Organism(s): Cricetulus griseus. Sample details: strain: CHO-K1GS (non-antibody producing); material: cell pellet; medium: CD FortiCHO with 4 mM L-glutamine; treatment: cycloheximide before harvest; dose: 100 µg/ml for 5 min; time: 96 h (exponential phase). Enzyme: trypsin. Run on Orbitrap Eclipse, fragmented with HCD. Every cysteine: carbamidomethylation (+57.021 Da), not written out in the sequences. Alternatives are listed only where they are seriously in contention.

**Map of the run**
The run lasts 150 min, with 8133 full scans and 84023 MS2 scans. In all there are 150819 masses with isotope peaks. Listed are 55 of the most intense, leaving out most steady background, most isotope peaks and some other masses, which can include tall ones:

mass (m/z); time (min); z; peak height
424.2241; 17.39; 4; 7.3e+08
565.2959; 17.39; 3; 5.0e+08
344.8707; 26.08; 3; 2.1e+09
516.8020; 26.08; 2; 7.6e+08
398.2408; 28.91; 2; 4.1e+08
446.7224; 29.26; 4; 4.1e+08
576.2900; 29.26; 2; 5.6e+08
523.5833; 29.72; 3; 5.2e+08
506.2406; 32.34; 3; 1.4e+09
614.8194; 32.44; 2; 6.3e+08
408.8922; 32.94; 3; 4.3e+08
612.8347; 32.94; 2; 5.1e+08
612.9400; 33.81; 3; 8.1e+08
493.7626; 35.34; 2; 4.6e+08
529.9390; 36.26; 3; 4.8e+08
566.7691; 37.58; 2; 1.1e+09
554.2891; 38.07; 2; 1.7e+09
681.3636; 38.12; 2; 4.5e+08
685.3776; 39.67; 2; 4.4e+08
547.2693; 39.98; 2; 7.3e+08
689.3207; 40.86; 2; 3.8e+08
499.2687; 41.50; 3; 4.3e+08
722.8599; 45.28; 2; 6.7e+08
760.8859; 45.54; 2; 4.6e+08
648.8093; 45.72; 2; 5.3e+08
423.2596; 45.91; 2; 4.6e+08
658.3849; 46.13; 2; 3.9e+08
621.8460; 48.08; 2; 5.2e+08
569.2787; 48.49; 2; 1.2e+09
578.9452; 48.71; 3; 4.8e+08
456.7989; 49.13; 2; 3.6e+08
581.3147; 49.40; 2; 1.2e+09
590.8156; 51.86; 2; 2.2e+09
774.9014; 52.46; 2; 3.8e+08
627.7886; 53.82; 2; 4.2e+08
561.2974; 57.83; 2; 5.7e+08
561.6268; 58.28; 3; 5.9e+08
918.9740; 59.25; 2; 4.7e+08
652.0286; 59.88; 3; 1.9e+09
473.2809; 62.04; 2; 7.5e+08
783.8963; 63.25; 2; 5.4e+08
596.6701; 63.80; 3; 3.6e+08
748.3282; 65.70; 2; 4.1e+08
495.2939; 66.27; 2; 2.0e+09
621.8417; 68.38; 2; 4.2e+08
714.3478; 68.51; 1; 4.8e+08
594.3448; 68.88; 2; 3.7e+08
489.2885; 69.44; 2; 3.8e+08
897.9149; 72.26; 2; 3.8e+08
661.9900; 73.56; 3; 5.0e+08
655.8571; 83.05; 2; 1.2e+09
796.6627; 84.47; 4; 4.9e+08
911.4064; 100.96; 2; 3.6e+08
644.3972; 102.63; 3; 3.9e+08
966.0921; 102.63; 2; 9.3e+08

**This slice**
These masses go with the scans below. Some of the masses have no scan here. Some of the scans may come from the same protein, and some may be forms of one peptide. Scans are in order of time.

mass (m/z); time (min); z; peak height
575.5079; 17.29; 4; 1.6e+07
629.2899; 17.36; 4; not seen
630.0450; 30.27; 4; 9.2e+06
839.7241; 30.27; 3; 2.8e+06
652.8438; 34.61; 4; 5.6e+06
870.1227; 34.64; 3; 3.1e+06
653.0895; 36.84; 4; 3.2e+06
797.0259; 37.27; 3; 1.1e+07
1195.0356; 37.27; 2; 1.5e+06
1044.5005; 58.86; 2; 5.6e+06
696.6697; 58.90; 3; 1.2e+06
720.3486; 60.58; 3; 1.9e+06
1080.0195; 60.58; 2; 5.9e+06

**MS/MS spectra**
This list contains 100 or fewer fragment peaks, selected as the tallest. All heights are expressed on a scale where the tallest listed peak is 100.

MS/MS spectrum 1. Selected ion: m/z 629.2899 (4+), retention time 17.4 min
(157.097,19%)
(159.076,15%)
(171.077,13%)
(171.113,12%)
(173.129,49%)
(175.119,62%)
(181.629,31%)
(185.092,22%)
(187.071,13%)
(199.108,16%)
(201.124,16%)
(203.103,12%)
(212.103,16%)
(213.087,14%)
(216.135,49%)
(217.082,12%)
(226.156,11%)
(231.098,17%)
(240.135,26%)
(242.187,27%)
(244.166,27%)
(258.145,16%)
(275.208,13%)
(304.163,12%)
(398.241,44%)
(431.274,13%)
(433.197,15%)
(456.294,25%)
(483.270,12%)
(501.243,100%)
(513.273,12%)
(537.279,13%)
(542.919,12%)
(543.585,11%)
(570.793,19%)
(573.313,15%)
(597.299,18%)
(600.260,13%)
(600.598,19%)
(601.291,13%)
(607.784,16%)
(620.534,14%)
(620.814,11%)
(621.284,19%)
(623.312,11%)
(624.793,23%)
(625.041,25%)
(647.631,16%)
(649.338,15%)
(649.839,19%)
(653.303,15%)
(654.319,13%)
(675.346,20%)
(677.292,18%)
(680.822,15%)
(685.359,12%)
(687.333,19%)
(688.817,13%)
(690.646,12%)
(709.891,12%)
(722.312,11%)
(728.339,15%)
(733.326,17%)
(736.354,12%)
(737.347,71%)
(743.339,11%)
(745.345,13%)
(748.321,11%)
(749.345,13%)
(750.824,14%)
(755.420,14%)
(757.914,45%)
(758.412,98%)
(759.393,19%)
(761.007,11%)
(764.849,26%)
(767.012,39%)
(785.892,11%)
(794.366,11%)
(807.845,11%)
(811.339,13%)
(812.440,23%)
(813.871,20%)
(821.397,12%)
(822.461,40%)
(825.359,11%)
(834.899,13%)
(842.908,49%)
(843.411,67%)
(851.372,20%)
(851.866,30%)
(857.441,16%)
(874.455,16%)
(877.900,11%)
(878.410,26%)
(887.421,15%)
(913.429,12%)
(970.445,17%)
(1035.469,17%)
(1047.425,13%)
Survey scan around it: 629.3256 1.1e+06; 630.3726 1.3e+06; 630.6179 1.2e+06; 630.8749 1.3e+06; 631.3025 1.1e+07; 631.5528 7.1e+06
Likeliest peptide: SKTEENAGAHEEAESSVEKPNDR, probability 99%
Source protein: ATP-dependent RNA helicase (Ddx18, A0A9J7JSD0)
Assignments: y1 (175.119), y4 (501.243), y7 (857.441), y12^2 (680.822), y13^2 (745.345), y14^2 (813.871), y14^3 (542.919), y16^2 (877.900), y17^2 (913.429), y18^2 (970.445), y20^3 (733.326), y21^3 (767.012), b2 (216.135), y11-NH3^2 (607.784), b2-NH3 (199.108), p-H2O^4 (624.793), p-NH3^4 (625.041)

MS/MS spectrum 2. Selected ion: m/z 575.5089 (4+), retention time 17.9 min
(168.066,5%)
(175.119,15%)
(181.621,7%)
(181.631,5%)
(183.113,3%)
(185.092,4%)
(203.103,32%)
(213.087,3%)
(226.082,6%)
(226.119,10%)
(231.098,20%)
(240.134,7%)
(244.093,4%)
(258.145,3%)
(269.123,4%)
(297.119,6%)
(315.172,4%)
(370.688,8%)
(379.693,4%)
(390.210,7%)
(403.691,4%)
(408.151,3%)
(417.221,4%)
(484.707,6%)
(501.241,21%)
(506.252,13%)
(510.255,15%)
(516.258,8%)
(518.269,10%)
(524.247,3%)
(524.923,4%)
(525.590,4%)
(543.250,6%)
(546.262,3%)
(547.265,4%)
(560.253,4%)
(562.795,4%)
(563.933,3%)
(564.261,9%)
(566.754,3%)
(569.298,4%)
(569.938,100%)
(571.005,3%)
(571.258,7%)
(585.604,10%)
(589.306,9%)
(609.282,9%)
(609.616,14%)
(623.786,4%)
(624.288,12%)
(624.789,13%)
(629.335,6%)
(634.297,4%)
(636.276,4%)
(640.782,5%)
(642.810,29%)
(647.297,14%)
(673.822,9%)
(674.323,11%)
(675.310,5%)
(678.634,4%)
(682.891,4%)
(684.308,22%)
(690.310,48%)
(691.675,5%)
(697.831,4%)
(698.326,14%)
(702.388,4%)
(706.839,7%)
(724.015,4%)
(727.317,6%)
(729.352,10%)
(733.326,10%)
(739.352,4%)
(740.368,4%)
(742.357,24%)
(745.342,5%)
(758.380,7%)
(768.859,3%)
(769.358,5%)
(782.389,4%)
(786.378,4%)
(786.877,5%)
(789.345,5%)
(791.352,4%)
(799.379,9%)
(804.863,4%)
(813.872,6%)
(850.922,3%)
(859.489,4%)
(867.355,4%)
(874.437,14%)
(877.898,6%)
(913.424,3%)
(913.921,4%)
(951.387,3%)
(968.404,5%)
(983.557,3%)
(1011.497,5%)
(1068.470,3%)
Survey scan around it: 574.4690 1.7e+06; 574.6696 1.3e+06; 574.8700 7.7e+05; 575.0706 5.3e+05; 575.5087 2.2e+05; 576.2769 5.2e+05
Compared with scan 1, the neutral mass is about 215.12 Da lighter. Shared peaks include scan 1's y1, y4, y13^2, y14^2, y16^2, y17^2 and y20^3.
Likeliest peptide: TEENAGAHEEAESSVEKPNDR, probability 99%
Source protein: ATP-dependent RNA helicase (Ddx18, A0A9J7JSD0)
Assignments: y1 (175.119), y4 (501.241), y5 (629.335), y5^2 (315.172), y6 (758.380), y6^2 (379.693), y9^2 (516.258), y13^2 (745.342), y14^2 (813.872), y16^2 (877.898), y16^3 (585.604), y17^2 (913.424), y17^3 (609.282), y18^3 (647.297), y19^3 (690.310), y20^3 (733.326), b2 (231.098), y6-H2O (740.368), y6-H2O^2 (370.688), y14-H2O^2 (804.863), b2-H2O (213.087), a2 (203.103), p-H2O^4 (571.005), p-H2O^4+i (571.258), y17^3+i (609.616), y17^2+i (913.921)
Likely also present: KGHEENGDTVTEPQVAEEKNEEANGR, 5+, precursor 574.27. Ions: y4 (417.221), y5 (546.262), y6 (675.310), y7 (789.345), b8 (867.355), b9 (968.404)

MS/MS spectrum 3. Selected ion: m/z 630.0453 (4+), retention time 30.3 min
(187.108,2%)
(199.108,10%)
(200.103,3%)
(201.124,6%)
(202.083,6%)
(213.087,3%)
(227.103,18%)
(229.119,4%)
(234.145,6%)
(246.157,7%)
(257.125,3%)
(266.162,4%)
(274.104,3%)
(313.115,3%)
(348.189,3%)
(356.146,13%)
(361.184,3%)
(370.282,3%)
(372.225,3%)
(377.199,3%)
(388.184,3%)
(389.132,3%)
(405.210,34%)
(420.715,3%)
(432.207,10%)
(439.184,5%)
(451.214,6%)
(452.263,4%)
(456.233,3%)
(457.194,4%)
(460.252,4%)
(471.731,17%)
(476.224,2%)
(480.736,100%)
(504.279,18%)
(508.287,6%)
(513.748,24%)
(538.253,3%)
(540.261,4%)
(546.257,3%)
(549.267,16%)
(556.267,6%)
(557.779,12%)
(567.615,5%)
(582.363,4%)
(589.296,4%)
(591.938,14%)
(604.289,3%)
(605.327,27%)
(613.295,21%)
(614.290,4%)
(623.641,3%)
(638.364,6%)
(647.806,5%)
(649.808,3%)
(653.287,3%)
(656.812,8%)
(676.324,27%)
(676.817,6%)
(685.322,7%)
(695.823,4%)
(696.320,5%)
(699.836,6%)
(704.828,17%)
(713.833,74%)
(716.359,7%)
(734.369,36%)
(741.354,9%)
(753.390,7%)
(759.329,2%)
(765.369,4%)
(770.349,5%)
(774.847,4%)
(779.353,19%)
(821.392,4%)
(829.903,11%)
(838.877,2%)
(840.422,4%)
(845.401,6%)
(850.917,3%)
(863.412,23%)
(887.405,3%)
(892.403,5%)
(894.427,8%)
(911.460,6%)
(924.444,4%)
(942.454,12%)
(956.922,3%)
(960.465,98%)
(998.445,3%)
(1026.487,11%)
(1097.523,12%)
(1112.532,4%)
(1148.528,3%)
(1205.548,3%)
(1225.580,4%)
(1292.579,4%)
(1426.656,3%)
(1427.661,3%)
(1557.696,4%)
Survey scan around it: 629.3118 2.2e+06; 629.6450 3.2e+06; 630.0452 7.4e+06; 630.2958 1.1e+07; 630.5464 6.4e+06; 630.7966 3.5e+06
Likeliest peptide: KHSVSVDSADAQSGGMPEETVGNSK, probability 99%
Source protein: ATP-dependent RNA helicase (Ddx18, A0A9J7JSD0)
Assignments: y2 (234.145), y3 (348.189), y4 (405.210), y5 (504.279), y6 (605.327), y7 (734.369), y8 (863.412), y8^2 (432.207), y9 (960.465), y9^2 (480.736), y10^2 (546.257), y11 (1148.528), y12 (1205.548), y13 (1292.579), b2 (266.162), b4 (452.263), b6 (638.364), b7 (753.390), b7^2 (377.199), b8 (840.422), b8^2 (420.715), b9 (911.460), b9^2 (456.233), b10 (1026.487), b10^2 (513.748), b11 (1097.523), b11^2 (549.267), b12 (1225.580), b12^2 (613.295), b13^2 (656.812), b14^2 (685.322), b15 (1426.656), b15^2 (713.833), b15^3 (476.224), b16 (1557.696), b16^2 (779.353), b18^2 (892.403), b19^2 (956.922), y4-NH3 (388.184), y7-H2O (716.359), y8-H2O (845.401), y9-H2O (942.454), y9-H2O^2 (471.731), b9-NH3 (894.427), b11-H2O^2 (540.261), b12-H2O^2 (604.289), b13-H2O^2 (647.806), b15-H2O^2 (704.828), b16-H2O^2 (770.349), b20-H2O^2 (998.445), internal SV (187.108), internal PE-CO (199.108), internal AQ (200.103), internal TV (201.124), internal NS (202.083), internal PE (227.103), internal DSA (274.104), internal PEE (356.146), internal DSAD (389.132), internal PEET (457.194), b15+i (1427.661)
Likely also present: KKIPDPDSDDVSEVDAR, 3+, precursor 629.31. Ions: y2 (246.157), y3 (361.184), b3 (370.282), y4 (460.252), b5 (582.363), y5 (589.296), y6 (676.324)

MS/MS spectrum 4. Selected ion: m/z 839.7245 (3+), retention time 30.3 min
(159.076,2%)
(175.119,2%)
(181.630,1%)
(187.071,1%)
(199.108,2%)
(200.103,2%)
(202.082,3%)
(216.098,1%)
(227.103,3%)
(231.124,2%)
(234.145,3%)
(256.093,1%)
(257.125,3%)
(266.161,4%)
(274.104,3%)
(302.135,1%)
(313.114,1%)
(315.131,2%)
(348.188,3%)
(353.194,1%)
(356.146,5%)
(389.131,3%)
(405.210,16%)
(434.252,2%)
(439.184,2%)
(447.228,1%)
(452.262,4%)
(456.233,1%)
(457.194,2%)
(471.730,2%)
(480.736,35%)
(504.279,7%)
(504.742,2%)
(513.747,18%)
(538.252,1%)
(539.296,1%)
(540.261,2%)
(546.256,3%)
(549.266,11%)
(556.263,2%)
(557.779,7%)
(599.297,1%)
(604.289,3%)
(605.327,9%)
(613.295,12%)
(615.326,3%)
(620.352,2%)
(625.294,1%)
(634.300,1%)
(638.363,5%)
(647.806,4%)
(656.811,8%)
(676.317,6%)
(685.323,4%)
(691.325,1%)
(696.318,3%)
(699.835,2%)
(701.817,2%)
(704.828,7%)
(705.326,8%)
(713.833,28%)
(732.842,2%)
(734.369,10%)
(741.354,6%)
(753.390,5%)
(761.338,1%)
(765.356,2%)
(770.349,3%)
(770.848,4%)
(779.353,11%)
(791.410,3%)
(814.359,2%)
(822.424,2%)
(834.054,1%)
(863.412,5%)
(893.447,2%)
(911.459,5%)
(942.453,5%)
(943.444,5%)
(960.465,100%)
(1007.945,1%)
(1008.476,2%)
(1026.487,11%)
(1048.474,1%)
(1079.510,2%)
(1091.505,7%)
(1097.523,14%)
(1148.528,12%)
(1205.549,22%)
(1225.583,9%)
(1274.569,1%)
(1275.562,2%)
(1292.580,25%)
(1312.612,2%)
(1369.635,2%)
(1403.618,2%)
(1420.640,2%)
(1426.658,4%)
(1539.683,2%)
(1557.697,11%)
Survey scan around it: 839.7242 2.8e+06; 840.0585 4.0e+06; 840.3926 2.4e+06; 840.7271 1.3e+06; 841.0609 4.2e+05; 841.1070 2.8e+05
The same neutral mass as scan 3, in a different charge state and at about the same time. The peaks in common include that scan's y7, y8, y9, y9^2, y10^2, y11, y12 and y13.
Likeliest peptide: KHSVSVDSADAQSGGMPEETVGNSK, probability 99%
Source protein: ATP-dependent RNA helicase (Ddx18, A0A9J7JSD0)
Assignments: y2 (234.145), y3 (348.188), y4 (405.210), y5 (504.279), y6 (605.327), y7 (734.369), y8 (863.412), y9 (960.465), y9^2 (480.736), y10 (1091.505), y10^2 (546.256), y11 (1148.528), y12 (1205.549), y13 (1292.580), y14 (1420.640), b2 (266.161), b3 (353.194), b4 (452.262), b5 (539.296), b6 (638.363), b7 (753.390), b9 (911.459), b9^2 (456.233), b10 (1026.487), b10^2 (513.747), b11 (1097.523), b11^2 (549.266), b12 (1225.583), b12^2 (613.295), b13 (1312.612), b13^2 (656.811), b14 (1369.635), b14^2 (685.323), b15 (1426.658), b15^2 (713.833), b16 (1557.697), b16^2 (779.353), y9-H2O (942.453), y9-NH3 (943.444), y9-H2O^2 (471.730), y13-H2O (1274.569), y13-NH3 (1275.562), y14-NH3 (1403.618), y14-H2O^2 (701.817), b4-H2O (434.252), b6-H2O (620.352), b9-H2O (893.447), b9-H2O^2 (447.228), b10-H2O (1008.476), b10-H2O^2 (504.742), b11-H2O (1079.510), b11-H2O^2 (540.261), b12-H2O^2 (604.289), b13-H2O^2 (647.806), b14-H2O^2 (676.317), b15-H2O^2 (704.828), b15-NH3^2 (705.326), b16-H2O (1539.683), b16-H2O^2 (770.349), b21-NH3^2 (1048.474), p-NH3^3 (834.054), internal SA (159.076), internal AD (187.071), internal PE-CO (199.108), internal AQ (200.103), internal NS (202.082), internal QS (216.098), internal PE (227.103), internal DSA-H2O (256.093), internal DSA (274.104), internal SVD (302.135), internal DAQ (315.131), internal PEE (356.146), internal DSAD (389.131), internal PEET (457.194), internal PEETV (556.263), b16-H2O^2+i (770.848)

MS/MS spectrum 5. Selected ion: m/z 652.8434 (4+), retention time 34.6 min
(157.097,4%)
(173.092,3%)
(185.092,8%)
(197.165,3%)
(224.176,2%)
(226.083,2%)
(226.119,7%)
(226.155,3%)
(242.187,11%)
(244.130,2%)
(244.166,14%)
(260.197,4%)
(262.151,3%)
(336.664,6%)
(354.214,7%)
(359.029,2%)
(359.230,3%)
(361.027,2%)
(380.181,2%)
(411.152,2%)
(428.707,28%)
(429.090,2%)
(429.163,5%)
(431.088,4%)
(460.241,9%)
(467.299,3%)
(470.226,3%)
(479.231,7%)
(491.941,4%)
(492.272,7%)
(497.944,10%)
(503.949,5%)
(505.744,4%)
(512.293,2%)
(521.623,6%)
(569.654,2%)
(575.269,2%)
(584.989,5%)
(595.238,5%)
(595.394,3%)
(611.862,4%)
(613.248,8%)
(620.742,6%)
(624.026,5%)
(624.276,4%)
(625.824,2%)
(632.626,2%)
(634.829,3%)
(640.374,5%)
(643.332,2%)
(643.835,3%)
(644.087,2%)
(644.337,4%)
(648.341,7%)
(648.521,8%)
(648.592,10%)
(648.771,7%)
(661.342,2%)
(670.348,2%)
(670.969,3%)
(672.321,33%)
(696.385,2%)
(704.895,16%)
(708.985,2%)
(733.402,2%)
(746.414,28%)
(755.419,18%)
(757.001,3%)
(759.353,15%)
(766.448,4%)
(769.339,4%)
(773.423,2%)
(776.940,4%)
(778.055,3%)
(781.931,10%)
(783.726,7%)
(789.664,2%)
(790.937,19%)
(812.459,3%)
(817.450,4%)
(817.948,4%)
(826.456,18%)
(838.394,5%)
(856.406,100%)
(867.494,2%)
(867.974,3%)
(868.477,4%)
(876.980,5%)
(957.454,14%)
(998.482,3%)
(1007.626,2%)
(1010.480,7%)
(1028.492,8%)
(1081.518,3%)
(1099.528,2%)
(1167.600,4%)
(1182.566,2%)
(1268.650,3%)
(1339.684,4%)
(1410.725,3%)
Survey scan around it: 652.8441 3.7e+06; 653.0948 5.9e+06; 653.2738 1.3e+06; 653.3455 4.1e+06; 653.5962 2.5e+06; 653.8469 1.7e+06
Likeliest peptide: KLPQKPTTLTNGETAATPSPDSEPK, probability 99%
Source protein: ATP-dependent RNA helicase (Ddx18, A0A9J7JSD0)
Assignments: y2 (244.166), y4 (460.241), y5 (575.269), y6 (672.321), y6^2 (336.664), y7 (759.353), y7^2 (380.181), y8 (856.406), y8^2 (428.707), y9 (957.454), y9^2 (479.231), y10 (1028.492), y11 (1099.528), b2 (242.187), b4 (467.299), b5 (595.394), b9 (1007.626), b11^2 (611.862), b12^2 (640.374), b13^2 (704.895), b14^2 (755.419), b14^3 (503.949), b15^2 (790.937), b16^2 (826.456), b17^2 (876.980), b17^3 (584.989), y2-H2O (226.155), y8-H2O (838.394), y9-H2O^2 (470.226), y10-H2O (1010.480), y10-H2O^2 (505.744), y11-H2O (1081.518), y12-H2O (1182.566), y20-H2O^2 (998.482), b2-H2O (224.176), b13-NH3^2 (696.385), b14-H2O^2 (746.414), b15-H2O^2 (781.931), b16-H2O^2 (817.450), b16-NH3^2 (817.948), b17-H2O^2 (867.974), p-H2O^4 (648.341), p-NH3^4 (648.592), internal PS-CO (157.097), internal TA (173.092), internal PS (185.092), internal PQ (226.119), internal TAA (244.130), internal PQK (354.214), internal PDSE (429.163), internal PSPDSE (613.248), b17-H2O^2+i (868.477)

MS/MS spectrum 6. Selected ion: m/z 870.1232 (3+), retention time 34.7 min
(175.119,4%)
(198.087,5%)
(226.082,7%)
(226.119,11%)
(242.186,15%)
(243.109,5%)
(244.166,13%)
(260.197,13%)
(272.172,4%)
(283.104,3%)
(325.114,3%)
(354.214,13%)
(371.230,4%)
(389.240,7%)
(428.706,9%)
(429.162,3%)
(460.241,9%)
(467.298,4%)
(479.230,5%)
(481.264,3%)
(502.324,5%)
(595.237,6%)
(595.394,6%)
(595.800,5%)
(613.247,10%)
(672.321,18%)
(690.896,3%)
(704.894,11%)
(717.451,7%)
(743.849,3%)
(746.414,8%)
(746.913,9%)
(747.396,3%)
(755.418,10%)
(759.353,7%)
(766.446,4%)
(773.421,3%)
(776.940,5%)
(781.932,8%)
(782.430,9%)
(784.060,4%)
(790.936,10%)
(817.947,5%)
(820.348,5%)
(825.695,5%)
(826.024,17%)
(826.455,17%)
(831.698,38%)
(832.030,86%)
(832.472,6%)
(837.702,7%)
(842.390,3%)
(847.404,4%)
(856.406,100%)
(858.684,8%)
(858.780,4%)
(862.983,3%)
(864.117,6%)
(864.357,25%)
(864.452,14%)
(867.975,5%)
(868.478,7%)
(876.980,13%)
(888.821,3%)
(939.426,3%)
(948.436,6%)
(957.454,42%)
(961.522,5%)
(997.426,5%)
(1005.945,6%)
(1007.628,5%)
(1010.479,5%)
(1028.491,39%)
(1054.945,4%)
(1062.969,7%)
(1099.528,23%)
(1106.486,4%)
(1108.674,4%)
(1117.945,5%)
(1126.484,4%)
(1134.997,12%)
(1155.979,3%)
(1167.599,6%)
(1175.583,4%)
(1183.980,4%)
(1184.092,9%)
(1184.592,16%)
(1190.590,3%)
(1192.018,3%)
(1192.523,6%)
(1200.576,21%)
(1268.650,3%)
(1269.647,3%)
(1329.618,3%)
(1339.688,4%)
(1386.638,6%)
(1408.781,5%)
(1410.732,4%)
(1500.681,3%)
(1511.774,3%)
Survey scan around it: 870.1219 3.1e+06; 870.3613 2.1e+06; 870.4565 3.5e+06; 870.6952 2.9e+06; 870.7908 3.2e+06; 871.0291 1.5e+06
Same neutral mass as scan 5, at another charge and at about the same time. The peaks in common include that scan's y6, y7, y8, y8^2, y9, y9^2, y10 and y11.
Likeliest peptide: KLPQKPTTLTNGETAATPSPDSEPK, probability 99%
Source protein: ATP-dependent RNA helicase (Ddx18, A0A9J7JSD0)
Assignments: y2 (244.166), y4 (460.241), y6 (672.321), y7 (759.353), y8 (856.406), y8^2 (428.706), y9 (957.454), y9^2 (479.230), y10 (1028.491), y11 (1099.528), y12 (1200.576), y13 (1329.618), y14 (1386.638), y15 (1500.681), y23^2 (1184.092), b2 (242.186), b4 (467.298), b5 (595.394), b9 (1007.628), b10 (1108.674), b13 (1408.781), b13^2 (704.894), b14^2 (755.418), b15^2 (790.936), b16^2 (826.455), b17^2 (876.980), y10-H2O (1010.479), y23-NH3^2 (1175.583), b14-H2O^2 (746.414), b15-H2O^2 (781.932), b15-NH3^2 (782.430), b16-NH3^2 (817.947), b17-H2O^2 (867.975), p-H2O^3 (864.117), p-NH3^3 (864.452), internal PQ (226.119), internal PQK (354.214), internal PDSE (429.162), internal PSPDSE (613.247), b14-H2O^2+i (746.913), b17-H2O^2+i (868.478), y23^2+i (1184.592)

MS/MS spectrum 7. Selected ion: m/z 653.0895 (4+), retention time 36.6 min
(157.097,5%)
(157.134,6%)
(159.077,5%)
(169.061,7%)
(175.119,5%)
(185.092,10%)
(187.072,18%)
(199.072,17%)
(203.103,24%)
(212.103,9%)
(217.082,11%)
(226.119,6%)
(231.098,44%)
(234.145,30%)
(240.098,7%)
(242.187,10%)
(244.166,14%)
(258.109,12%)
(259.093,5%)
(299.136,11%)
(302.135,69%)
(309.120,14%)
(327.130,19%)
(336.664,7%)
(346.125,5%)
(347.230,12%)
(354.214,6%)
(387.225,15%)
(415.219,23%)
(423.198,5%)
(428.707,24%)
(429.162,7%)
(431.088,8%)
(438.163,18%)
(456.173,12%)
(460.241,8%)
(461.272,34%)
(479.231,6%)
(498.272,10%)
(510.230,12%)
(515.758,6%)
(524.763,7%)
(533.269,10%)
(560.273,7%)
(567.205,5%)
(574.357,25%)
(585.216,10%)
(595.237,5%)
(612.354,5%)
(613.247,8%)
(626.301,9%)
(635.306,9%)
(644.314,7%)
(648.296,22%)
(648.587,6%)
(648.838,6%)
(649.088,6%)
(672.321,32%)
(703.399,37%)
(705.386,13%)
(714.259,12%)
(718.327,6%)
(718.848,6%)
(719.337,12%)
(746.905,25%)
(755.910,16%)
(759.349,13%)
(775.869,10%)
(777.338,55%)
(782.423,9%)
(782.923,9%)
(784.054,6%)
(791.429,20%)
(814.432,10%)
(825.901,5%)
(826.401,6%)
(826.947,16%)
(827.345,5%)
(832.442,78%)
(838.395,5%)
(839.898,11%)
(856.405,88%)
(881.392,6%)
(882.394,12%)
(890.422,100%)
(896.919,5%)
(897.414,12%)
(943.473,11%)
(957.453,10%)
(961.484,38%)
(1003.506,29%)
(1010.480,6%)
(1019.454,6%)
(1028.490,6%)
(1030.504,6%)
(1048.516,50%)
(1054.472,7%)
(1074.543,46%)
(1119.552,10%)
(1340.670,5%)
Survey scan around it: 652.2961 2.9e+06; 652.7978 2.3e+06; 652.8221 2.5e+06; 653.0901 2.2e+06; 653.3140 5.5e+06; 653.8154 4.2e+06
Compared with scan 6, this peptide measures about 0.98 Da heavier. Recurring here: scan 6's y4, y6, y7, y8, y8^2, y9, y9^2 and y10. Moved by the same mass, divided by the ion's charge: that scan's b13^2 to 705.386, b14^2 to 755.910, b15^2 to 791.429, b16^2 to 826.947.
Likeliest peptide: KLPQKPTTLTN(deam)GETAATPSPDSEPK, probability 80%; else something unlisted, probability 20%
Source protein: ATP-dependent RNA helicase (Ddx18, A0A9J7JSD0), if the peptide is right
Assignments: y2 (244.166), y4 (460.241), y6 (672.321), y6^2 (336.664), y7 (759.349), y8 (856.405), y8^2 (428.707), y9 (957.453), y9^2 (479.231), y10 (1028.490), b2 (242.187), b11^2 (612.354), b13^2 (705.386), b14^2 (755.910), b15^2 (791.429), b16^2 (826.947), y8-H2O (838.395), y10-H2O (1010.480), b14-H2O^2 (746.905), b15-H2O^2 (782.423), p-H2O^4 (648.587), p-NH3^4 (648.838), internal ETA (302.135), internal PQK (354.214), internal PDSE (429.162), internal PSPDSE (613.247), p-NH3^4+i (649.088), b15-H2O^2+i (782.923)

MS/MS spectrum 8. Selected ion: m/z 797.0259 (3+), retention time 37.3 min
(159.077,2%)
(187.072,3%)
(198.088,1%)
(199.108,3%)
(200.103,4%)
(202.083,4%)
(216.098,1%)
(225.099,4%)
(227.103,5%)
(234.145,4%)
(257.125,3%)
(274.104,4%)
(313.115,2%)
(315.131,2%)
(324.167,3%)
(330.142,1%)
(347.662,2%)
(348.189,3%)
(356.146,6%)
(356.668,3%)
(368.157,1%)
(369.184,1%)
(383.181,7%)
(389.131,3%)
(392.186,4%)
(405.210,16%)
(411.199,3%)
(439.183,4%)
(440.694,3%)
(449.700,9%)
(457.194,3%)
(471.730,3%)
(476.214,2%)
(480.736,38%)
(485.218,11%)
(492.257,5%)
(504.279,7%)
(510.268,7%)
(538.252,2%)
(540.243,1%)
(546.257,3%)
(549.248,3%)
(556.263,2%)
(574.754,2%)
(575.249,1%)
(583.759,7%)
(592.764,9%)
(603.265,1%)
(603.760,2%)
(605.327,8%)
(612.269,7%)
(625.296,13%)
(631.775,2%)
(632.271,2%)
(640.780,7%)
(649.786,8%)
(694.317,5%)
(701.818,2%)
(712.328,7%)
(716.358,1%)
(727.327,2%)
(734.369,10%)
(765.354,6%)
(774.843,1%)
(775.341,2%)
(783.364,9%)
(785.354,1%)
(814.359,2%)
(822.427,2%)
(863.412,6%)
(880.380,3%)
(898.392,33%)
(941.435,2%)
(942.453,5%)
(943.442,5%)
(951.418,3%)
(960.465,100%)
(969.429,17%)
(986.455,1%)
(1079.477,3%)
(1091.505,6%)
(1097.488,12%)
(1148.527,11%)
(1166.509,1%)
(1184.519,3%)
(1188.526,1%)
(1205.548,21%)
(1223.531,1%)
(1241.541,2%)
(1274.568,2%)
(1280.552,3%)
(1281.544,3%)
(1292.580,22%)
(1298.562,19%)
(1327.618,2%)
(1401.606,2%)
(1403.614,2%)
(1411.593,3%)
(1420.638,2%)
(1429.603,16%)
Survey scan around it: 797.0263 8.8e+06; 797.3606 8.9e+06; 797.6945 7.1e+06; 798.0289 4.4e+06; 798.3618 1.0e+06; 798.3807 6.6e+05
Relative to scan 4, this peptide measures about 128.10 Da lighter. Shared peaks include that scan's y9, y9^2, y10, y10^2, y11, y12, y13 and y14. Moved by the same mass: scan 4's b3 to 225.099 (b2 here), b4 to 324.167 (b3 here), b5 to 411.199 (b4 here), b6 to 510.268 (b5 here), b7 to 625.296 (b6 here).
Likeliest peptide: HSVSVDSADAQSGGMPEETVGNSK, probability 99%
Source protein: ATP-dependent RNA helicase (Ddx18, A0A9J7JSD0)
Assignments: y2 (234.145), y3 (348.189), y4 (405.210), y5 (504.279), y6 (605.327), y7 (734.369), y8 (863.412), y9 (960.465), y9^2 (480.736), y10 (1091.505), y10^2 (546.257), y11 (1148.527), y12 (1205.548), y13 (1292.580), y14 (1420.638), b2 (225.099), b3 (324.167), b4 (411.199), b5 (510.268), b6 (625.296), b7 (712.328), b7^2 (356.668), b8 (783.364), b8^2 (392.186), b9 (898.392), b9^2 (449.700), b10 (969.429), b10^2 (485.218), b11 (1097.488), b11^2 (549.248), b12 (1184.519), b12^2 (592.764), b13 (1241.541), b14 (1298.562), b14^2 (649.786), b15 (1429.603), y7-H2O (716.358), y9-H2O (942.453), y9-NH3 (943.442), y9-H2O^2 (471.730), y12-NH3 (1188.526), y13-H2O (1274.568), y14-NH3 (1403.614), y14-H2O^2 (701.818), b5-H2O (492.257), b7-H2O (694.317), b7-H2O^2 (347.662), b8-H2O (765.354), b8-H2O^2 (383.181), b9-H2O (880.380), b9-H2O^2 (440.694), b10-H2O (951.418), b10-H2O^2 (476.214), b11-H2O (1079.477), b11-H2O^2 (540.243), b12-H2O (1166.509), b12-H2O^2 (583.759), b13-H2O (1223.531), b13-H2O^2 (612.269), b14-H2O (1280.552), b14-NH3 (1281.544), b14-H2O^2 (640.780), b15-H2O (1411.593), a10 (941.435), a15 (1401.606), internal SA (159.077), internal AD (187.072), internal QS-H2O (198.088), internal PE-CO (199.108), internal AQ (200.103), internal NS (202.083), internal QS (216.098), internal PE (227.103), internal DSA (274.104), internal DAQ (315.131), internal QSGG (330.142), internal PEE (356.146), internal DSAD (389.131), internal PEET (457.194), internal PEETV (556.263)

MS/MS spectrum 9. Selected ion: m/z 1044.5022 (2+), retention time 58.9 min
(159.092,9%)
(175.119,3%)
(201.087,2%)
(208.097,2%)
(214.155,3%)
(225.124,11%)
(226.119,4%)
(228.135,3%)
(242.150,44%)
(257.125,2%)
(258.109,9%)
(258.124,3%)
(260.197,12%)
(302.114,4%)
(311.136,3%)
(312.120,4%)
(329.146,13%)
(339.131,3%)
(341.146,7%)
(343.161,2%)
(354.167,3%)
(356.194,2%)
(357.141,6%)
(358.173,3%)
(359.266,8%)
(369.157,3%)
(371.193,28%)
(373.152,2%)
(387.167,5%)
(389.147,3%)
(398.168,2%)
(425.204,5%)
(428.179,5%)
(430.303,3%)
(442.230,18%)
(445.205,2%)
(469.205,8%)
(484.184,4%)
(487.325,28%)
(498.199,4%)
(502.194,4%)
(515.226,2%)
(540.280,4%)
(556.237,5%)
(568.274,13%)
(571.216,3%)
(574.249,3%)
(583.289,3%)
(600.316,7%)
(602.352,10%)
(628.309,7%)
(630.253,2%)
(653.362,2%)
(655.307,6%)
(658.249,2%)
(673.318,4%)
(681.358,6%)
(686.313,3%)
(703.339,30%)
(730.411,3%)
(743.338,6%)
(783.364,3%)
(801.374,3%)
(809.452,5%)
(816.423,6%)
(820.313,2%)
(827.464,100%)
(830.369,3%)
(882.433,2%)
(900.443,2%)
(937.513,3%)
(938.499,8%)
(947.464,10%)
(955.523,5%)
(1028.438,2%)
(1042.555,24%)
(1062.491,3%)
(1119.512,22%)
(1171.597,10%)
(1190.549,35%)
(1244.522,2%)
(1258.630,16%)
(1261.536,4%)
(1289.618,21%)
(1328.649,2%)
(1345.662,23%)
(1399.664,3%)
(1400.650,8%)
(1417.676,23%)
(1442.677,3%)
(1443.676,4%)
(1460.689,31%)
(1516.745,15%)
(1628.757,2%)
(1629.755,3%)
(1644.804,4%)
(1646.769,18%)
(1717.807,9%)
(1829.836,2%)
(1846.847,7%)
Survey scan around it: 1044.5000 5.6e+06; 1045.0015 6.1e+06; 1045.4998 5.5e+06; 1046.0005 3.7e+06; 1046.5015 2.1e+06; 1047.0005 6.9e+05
Likeliest peptide: LQEAWDSSESQPQDGAVLK, probability 99%
Source protein: a variant or close relative of ATP-dependent RNA helicase (Ddx18, A0A9J7JSD0)
Assignments: y2 (260.197), y3 (359.266), y4 (430.303), y5 (487.325), y6 (602.352), y7 (730.411), y8 (827.464), y9 (955.523), y10 (1042.555), y11 (1171.597), y12 (1258.630), y13 (1345.662), y14 (1460.689), y15 (1646.769), y16 (1717.807), y17 (1846.847), b2 (242.150), b3 (371.193), b4 (442.230), b5 (628.309), b6 (743.338), b7 (830.369), b11 (1261.536), y8-H2O (809.452), y9-H2O (937.513), y9-NH3 (938.499), y14-H2O (1442.677), y15-H2O (1628.757), y15-NH3 (1629.755), y17-NH3 (1829.836), b2-NH3 (225.124), b3-NH3 (354.167), b4-NH3 (425.204), b9-H2O (1028.438), a2 (214.155), a5 (600.316), internal EA (201.087), internal QP (226.119), internal GAV (228.135), internal QE (258.109), internal AW (258.124), internal WD (302.114), internal QEA-H2O (311.136), internal QEA (329.146), internal PQD (341.146), internal DGAV (343.161), internal EAW-H2O (369.157), internal AWD (373.152), internal EAW (387.167), internal WDS (389.147), internal PQDG (398.168), internal QPQD (469.205), internal EAWD (502.194), internal QEAW (515.226), internal PQDGAV (568.274), imm W (159.092), y14-H2O+i (1443.676)

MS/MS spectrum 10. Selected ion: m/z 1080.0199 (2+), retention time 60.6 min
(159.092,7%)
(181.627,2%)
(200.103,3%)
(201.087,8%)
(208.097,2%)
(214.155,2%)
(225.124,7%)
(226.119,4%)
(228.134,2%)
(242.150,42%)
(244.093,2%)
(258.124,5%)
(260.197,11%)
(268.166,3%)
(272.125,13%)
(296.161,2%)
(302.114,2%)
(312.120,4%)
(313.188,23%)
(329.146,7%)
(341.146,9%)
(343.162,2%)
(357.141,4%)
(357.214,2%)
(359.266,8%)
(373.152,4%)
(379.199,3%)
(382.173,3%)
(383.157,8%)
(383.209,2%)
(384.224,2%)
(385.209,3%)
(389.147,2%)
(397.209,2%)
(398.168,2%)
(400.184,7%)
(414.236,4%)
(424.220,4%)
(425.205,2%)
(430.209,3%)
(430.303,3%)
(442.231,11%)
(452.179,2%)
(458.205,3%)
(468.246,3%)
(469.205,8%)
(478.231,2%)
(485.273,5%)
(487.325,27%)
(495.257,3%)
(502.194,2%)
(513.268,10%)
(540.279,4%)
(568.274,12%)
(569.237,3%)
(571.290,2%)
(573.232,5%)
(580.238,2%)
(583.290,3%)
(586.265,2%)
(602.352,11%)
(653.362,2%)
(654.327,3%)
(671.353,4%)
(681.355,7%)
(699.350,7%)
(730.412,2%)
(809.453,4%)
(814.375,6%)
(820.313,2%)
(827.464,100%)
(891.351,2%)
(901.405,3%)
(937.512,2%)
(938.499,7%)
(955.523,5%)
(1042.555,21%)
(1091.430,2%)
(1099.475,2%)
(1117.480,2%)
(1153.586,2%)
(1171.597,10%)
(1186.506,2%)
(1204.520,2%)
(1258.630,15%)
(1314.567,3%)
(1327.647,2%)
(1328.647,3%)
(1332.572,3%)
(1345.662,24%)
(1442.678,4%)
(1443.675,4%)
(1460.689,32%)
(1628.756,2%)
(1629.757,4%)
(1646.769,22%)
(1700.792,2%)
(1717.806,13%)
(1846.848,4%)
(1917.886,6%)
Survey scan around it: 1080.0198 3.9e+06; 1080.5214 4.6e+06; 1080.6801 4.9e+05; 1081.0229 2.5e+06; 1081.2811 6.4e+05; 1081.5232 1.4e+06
Likeliest peptide: LQAEAWDSSESQPQDGAVLK, probability 99%
Source protein: ATP-dependent RNA helicase (Ddx18, A0A9J7JSD0)
Assignments: y2 (260.197), y3 (359.266), y4 (430.303), y5 (487.325), y6 (602.352), y7 (730.412), y8 (827.464), y9 (955.523), y10 (1042.555), y11 (1171.597), y12 (1258.630), y13 (1345.662), y14 (1460.689), y15 (1646.769), y16 (1717.806), y17 (1846.848), y18 (1917.886), b2 (242.150), b3 (313.188), b4 (442.231), b5 (513.268), b6 (699.350), b7 (814.375), b8 (901.405), b10 (1117.480), b11 (1204.520), b12 (1332.572), y8-H2O (809.453), y9-H2O (937.512), y9-NH3 (938.499), y11-H2O (1153.586), y13-H2O (1327.647), y13-NH3 (1328.647), y14-H2O (1442.678), y14-NH3 (1443.675), y15-H2O (1628.756), y16-NH3 (1700.792), b2-NH3 (225.124), b3-NH3 (296.161), b4-H2O (424.220), b4-NH3 (425.205), b5-H2O (495.257), b10-H2O (1099.475), b11-H2O (1186.506), b12-H2O (1314.567), a2 (214.155), a4 (414.236), a5 (485.273), a6 (671.353), internal QA (200.103), internal AE (201.087), internal QP (226.119), internal GAV (228.134), internal QD (244.093), internal AW (258.124), internal AEA (272.125), internal WD (302.114), internal QAE (329.146), internal PQD (341.146), internal DGAV (343.162), internal AWD (373.152), internal WDS (389.147), internal PQDG (398.168), internal QAEA (400.184), internal AEAW (458.205), internal QPQD (469.205), internal EAWD (502.194), internal PQDGAV (568.274), imm W (159.092), y15-H2O+i (1629.757)

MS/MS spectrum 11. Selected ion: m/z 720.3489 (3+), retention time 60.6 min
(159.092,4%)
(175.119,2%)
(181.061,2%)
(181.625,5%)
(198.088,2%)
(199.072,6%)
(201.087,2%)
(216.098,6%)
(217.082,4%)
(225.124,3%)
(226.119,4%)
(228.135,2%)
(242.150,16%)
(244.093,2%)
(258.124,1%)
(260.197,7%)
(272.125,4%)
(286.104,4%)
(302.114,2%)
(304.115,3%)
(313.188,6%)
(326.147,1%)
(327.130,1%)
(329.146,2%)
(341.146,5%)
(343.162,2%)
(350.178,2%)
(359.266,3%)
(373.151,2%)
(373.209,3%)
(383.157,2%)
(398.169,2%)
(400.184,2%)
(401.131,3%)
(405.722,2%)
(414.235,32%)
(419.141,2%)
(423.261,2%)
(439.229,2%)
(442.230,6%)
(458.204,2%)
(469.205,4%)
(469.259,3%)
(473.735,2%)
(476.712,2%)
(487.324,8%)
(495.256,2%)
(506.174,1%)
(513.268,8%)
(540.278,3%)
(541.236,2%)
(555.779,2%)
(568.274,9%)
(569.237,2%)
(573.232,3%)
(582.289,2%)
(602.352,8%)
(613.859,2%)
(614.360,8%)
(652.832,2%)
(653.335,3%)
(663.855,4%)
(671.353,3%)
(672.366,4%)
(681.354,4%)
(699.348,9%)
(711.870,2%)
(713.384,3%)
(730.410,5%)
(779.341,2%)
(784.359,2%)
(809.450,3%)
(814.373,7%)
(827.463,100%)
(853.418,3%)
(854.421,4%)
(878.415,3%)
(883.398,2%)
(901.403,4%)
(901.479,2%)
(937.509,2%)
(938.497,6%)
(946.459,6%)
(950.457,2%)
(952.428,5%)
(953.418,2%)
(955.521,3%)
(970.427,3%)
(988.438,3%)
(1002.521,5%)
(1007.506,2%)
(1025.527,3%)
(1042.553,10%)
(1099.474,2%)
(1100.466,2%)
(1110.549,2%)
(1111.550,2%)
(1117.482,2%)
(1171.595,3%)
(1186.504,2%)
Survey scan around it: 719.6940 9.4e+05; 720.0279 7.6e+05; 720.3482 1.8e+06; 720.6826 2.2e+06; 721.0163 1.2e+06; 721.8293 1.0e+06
The same neutral mass as scan 10, in a different charge state and at about the same time. The peaks in common include scan 10's y3, y5, y6, y7, y8, y9, y10 and y11.
Likeliest peptide: LQAEAWDSSESQPQDGAVLK, probability 99%
Source protein: ATP-dependent RNA helicase (Ddx18, A0A9J7JSD0)
Assignments: y2 (260.197), y3 (359.266), y5 (487.324), y6 (602.352), y7 (730.410), y8 (827.463), y8^2 (414.235), y9 (955.521), y10 (1042.553), y11 (1171.595), b2 (242.150), b3 (313.188), b4 (442.230), b5 (513.268), b6 (699.348), b7 (814.373), b8 (901.403), b9 (988.438), b10 (1117.482), y7-NH3 (713.384), y8-H2O (809.450), y8-NH3^2 (405.722), y9-H2O (937.509), y9-NH3 (938.497), y9-H2O^2 (469.259), y10-NH3 (1025.527), b2-NH3 (225.124), b5-H2O (495.256), b8-H2O (883.398), b9-H2O (970.427), b10-H2O (1099.474), b11-H2O (1186.504), a6 (671.353), internal SQ-H2O (198.088), internal SE-H2O (199.072), internal AE (201.087), internal SQ (216.098), internal SE (217.082), internal QP (226.119), internal GAV (228.135), internal QD (244.093), internal AW (258.124), internal AEA (272.125), internal SSE-H2O (286.104), internal WD (302.114), internal SSE (304.115), internal QAE (329.146), internal PQD (341.146), internal DGAV (343.162), internal AWD (373.151), internal PQDG (398.169), internal QAEA (400.184), internal DSSE (419.141), internal AEAW (458.204), internal QPQD (469.205), internal PQDGAV (568.274), imm W (159.092)

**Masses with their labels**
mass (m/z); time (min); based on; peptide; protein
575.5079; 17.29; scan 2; TEENAGAHEEAESSVEKPNDR; Ddx18
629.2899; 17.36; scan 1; SKTEENAGAHEEAESSVEKPNDR; Ddx18
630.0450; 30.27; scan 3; KHSVSVDSADAQSGGMPEETVGNSK; Ddx18
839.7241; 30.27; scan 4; KHSVSVDSADAQSGGMPEETVGNSK; Ddx18
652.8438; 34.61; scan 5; KLPQKPTTLTNGETAATPSPDSEPK; Ddx18
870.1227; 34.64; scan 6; KLPQKPTTLTNGETAATPSPDSEPK; Ddx18
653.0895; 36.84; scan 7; KLPQKPTTLTN(deam)GETAATPSPDSEPK (uncertain); Ddx18, if the peptide is right
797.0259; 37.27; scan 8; HSVSVDSADAQSGGMPEETVGNSK; Ddx18
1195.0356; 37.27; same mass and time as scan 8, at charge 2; HSVSVDSADAQSGGMPEETVGNSK; Ddx18
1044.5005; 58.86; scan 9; LQEAWDSSESQPQDGAVLK; a variant or close relative of Ddx18
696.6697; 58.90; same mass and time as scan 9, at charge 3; LQEAWDSSESQPQDGAVLK; a variant or close relative of Ddx18
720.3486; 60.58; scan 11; LQAEAWDSSESQPQDGAVLK; Ddx18
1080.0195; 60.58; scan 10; LQAEAWDSSESQPQDGAVLK; Ddx18

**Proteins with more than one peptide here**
- Scans 1, 2, 3, 4, 5, 6, 8, 9, 10 and 11: 7 peptides of ATP-dependent RNA helicase (Ddx18, A0A9J7JSD0) or of its close relatives. Scan 7 may belong here too.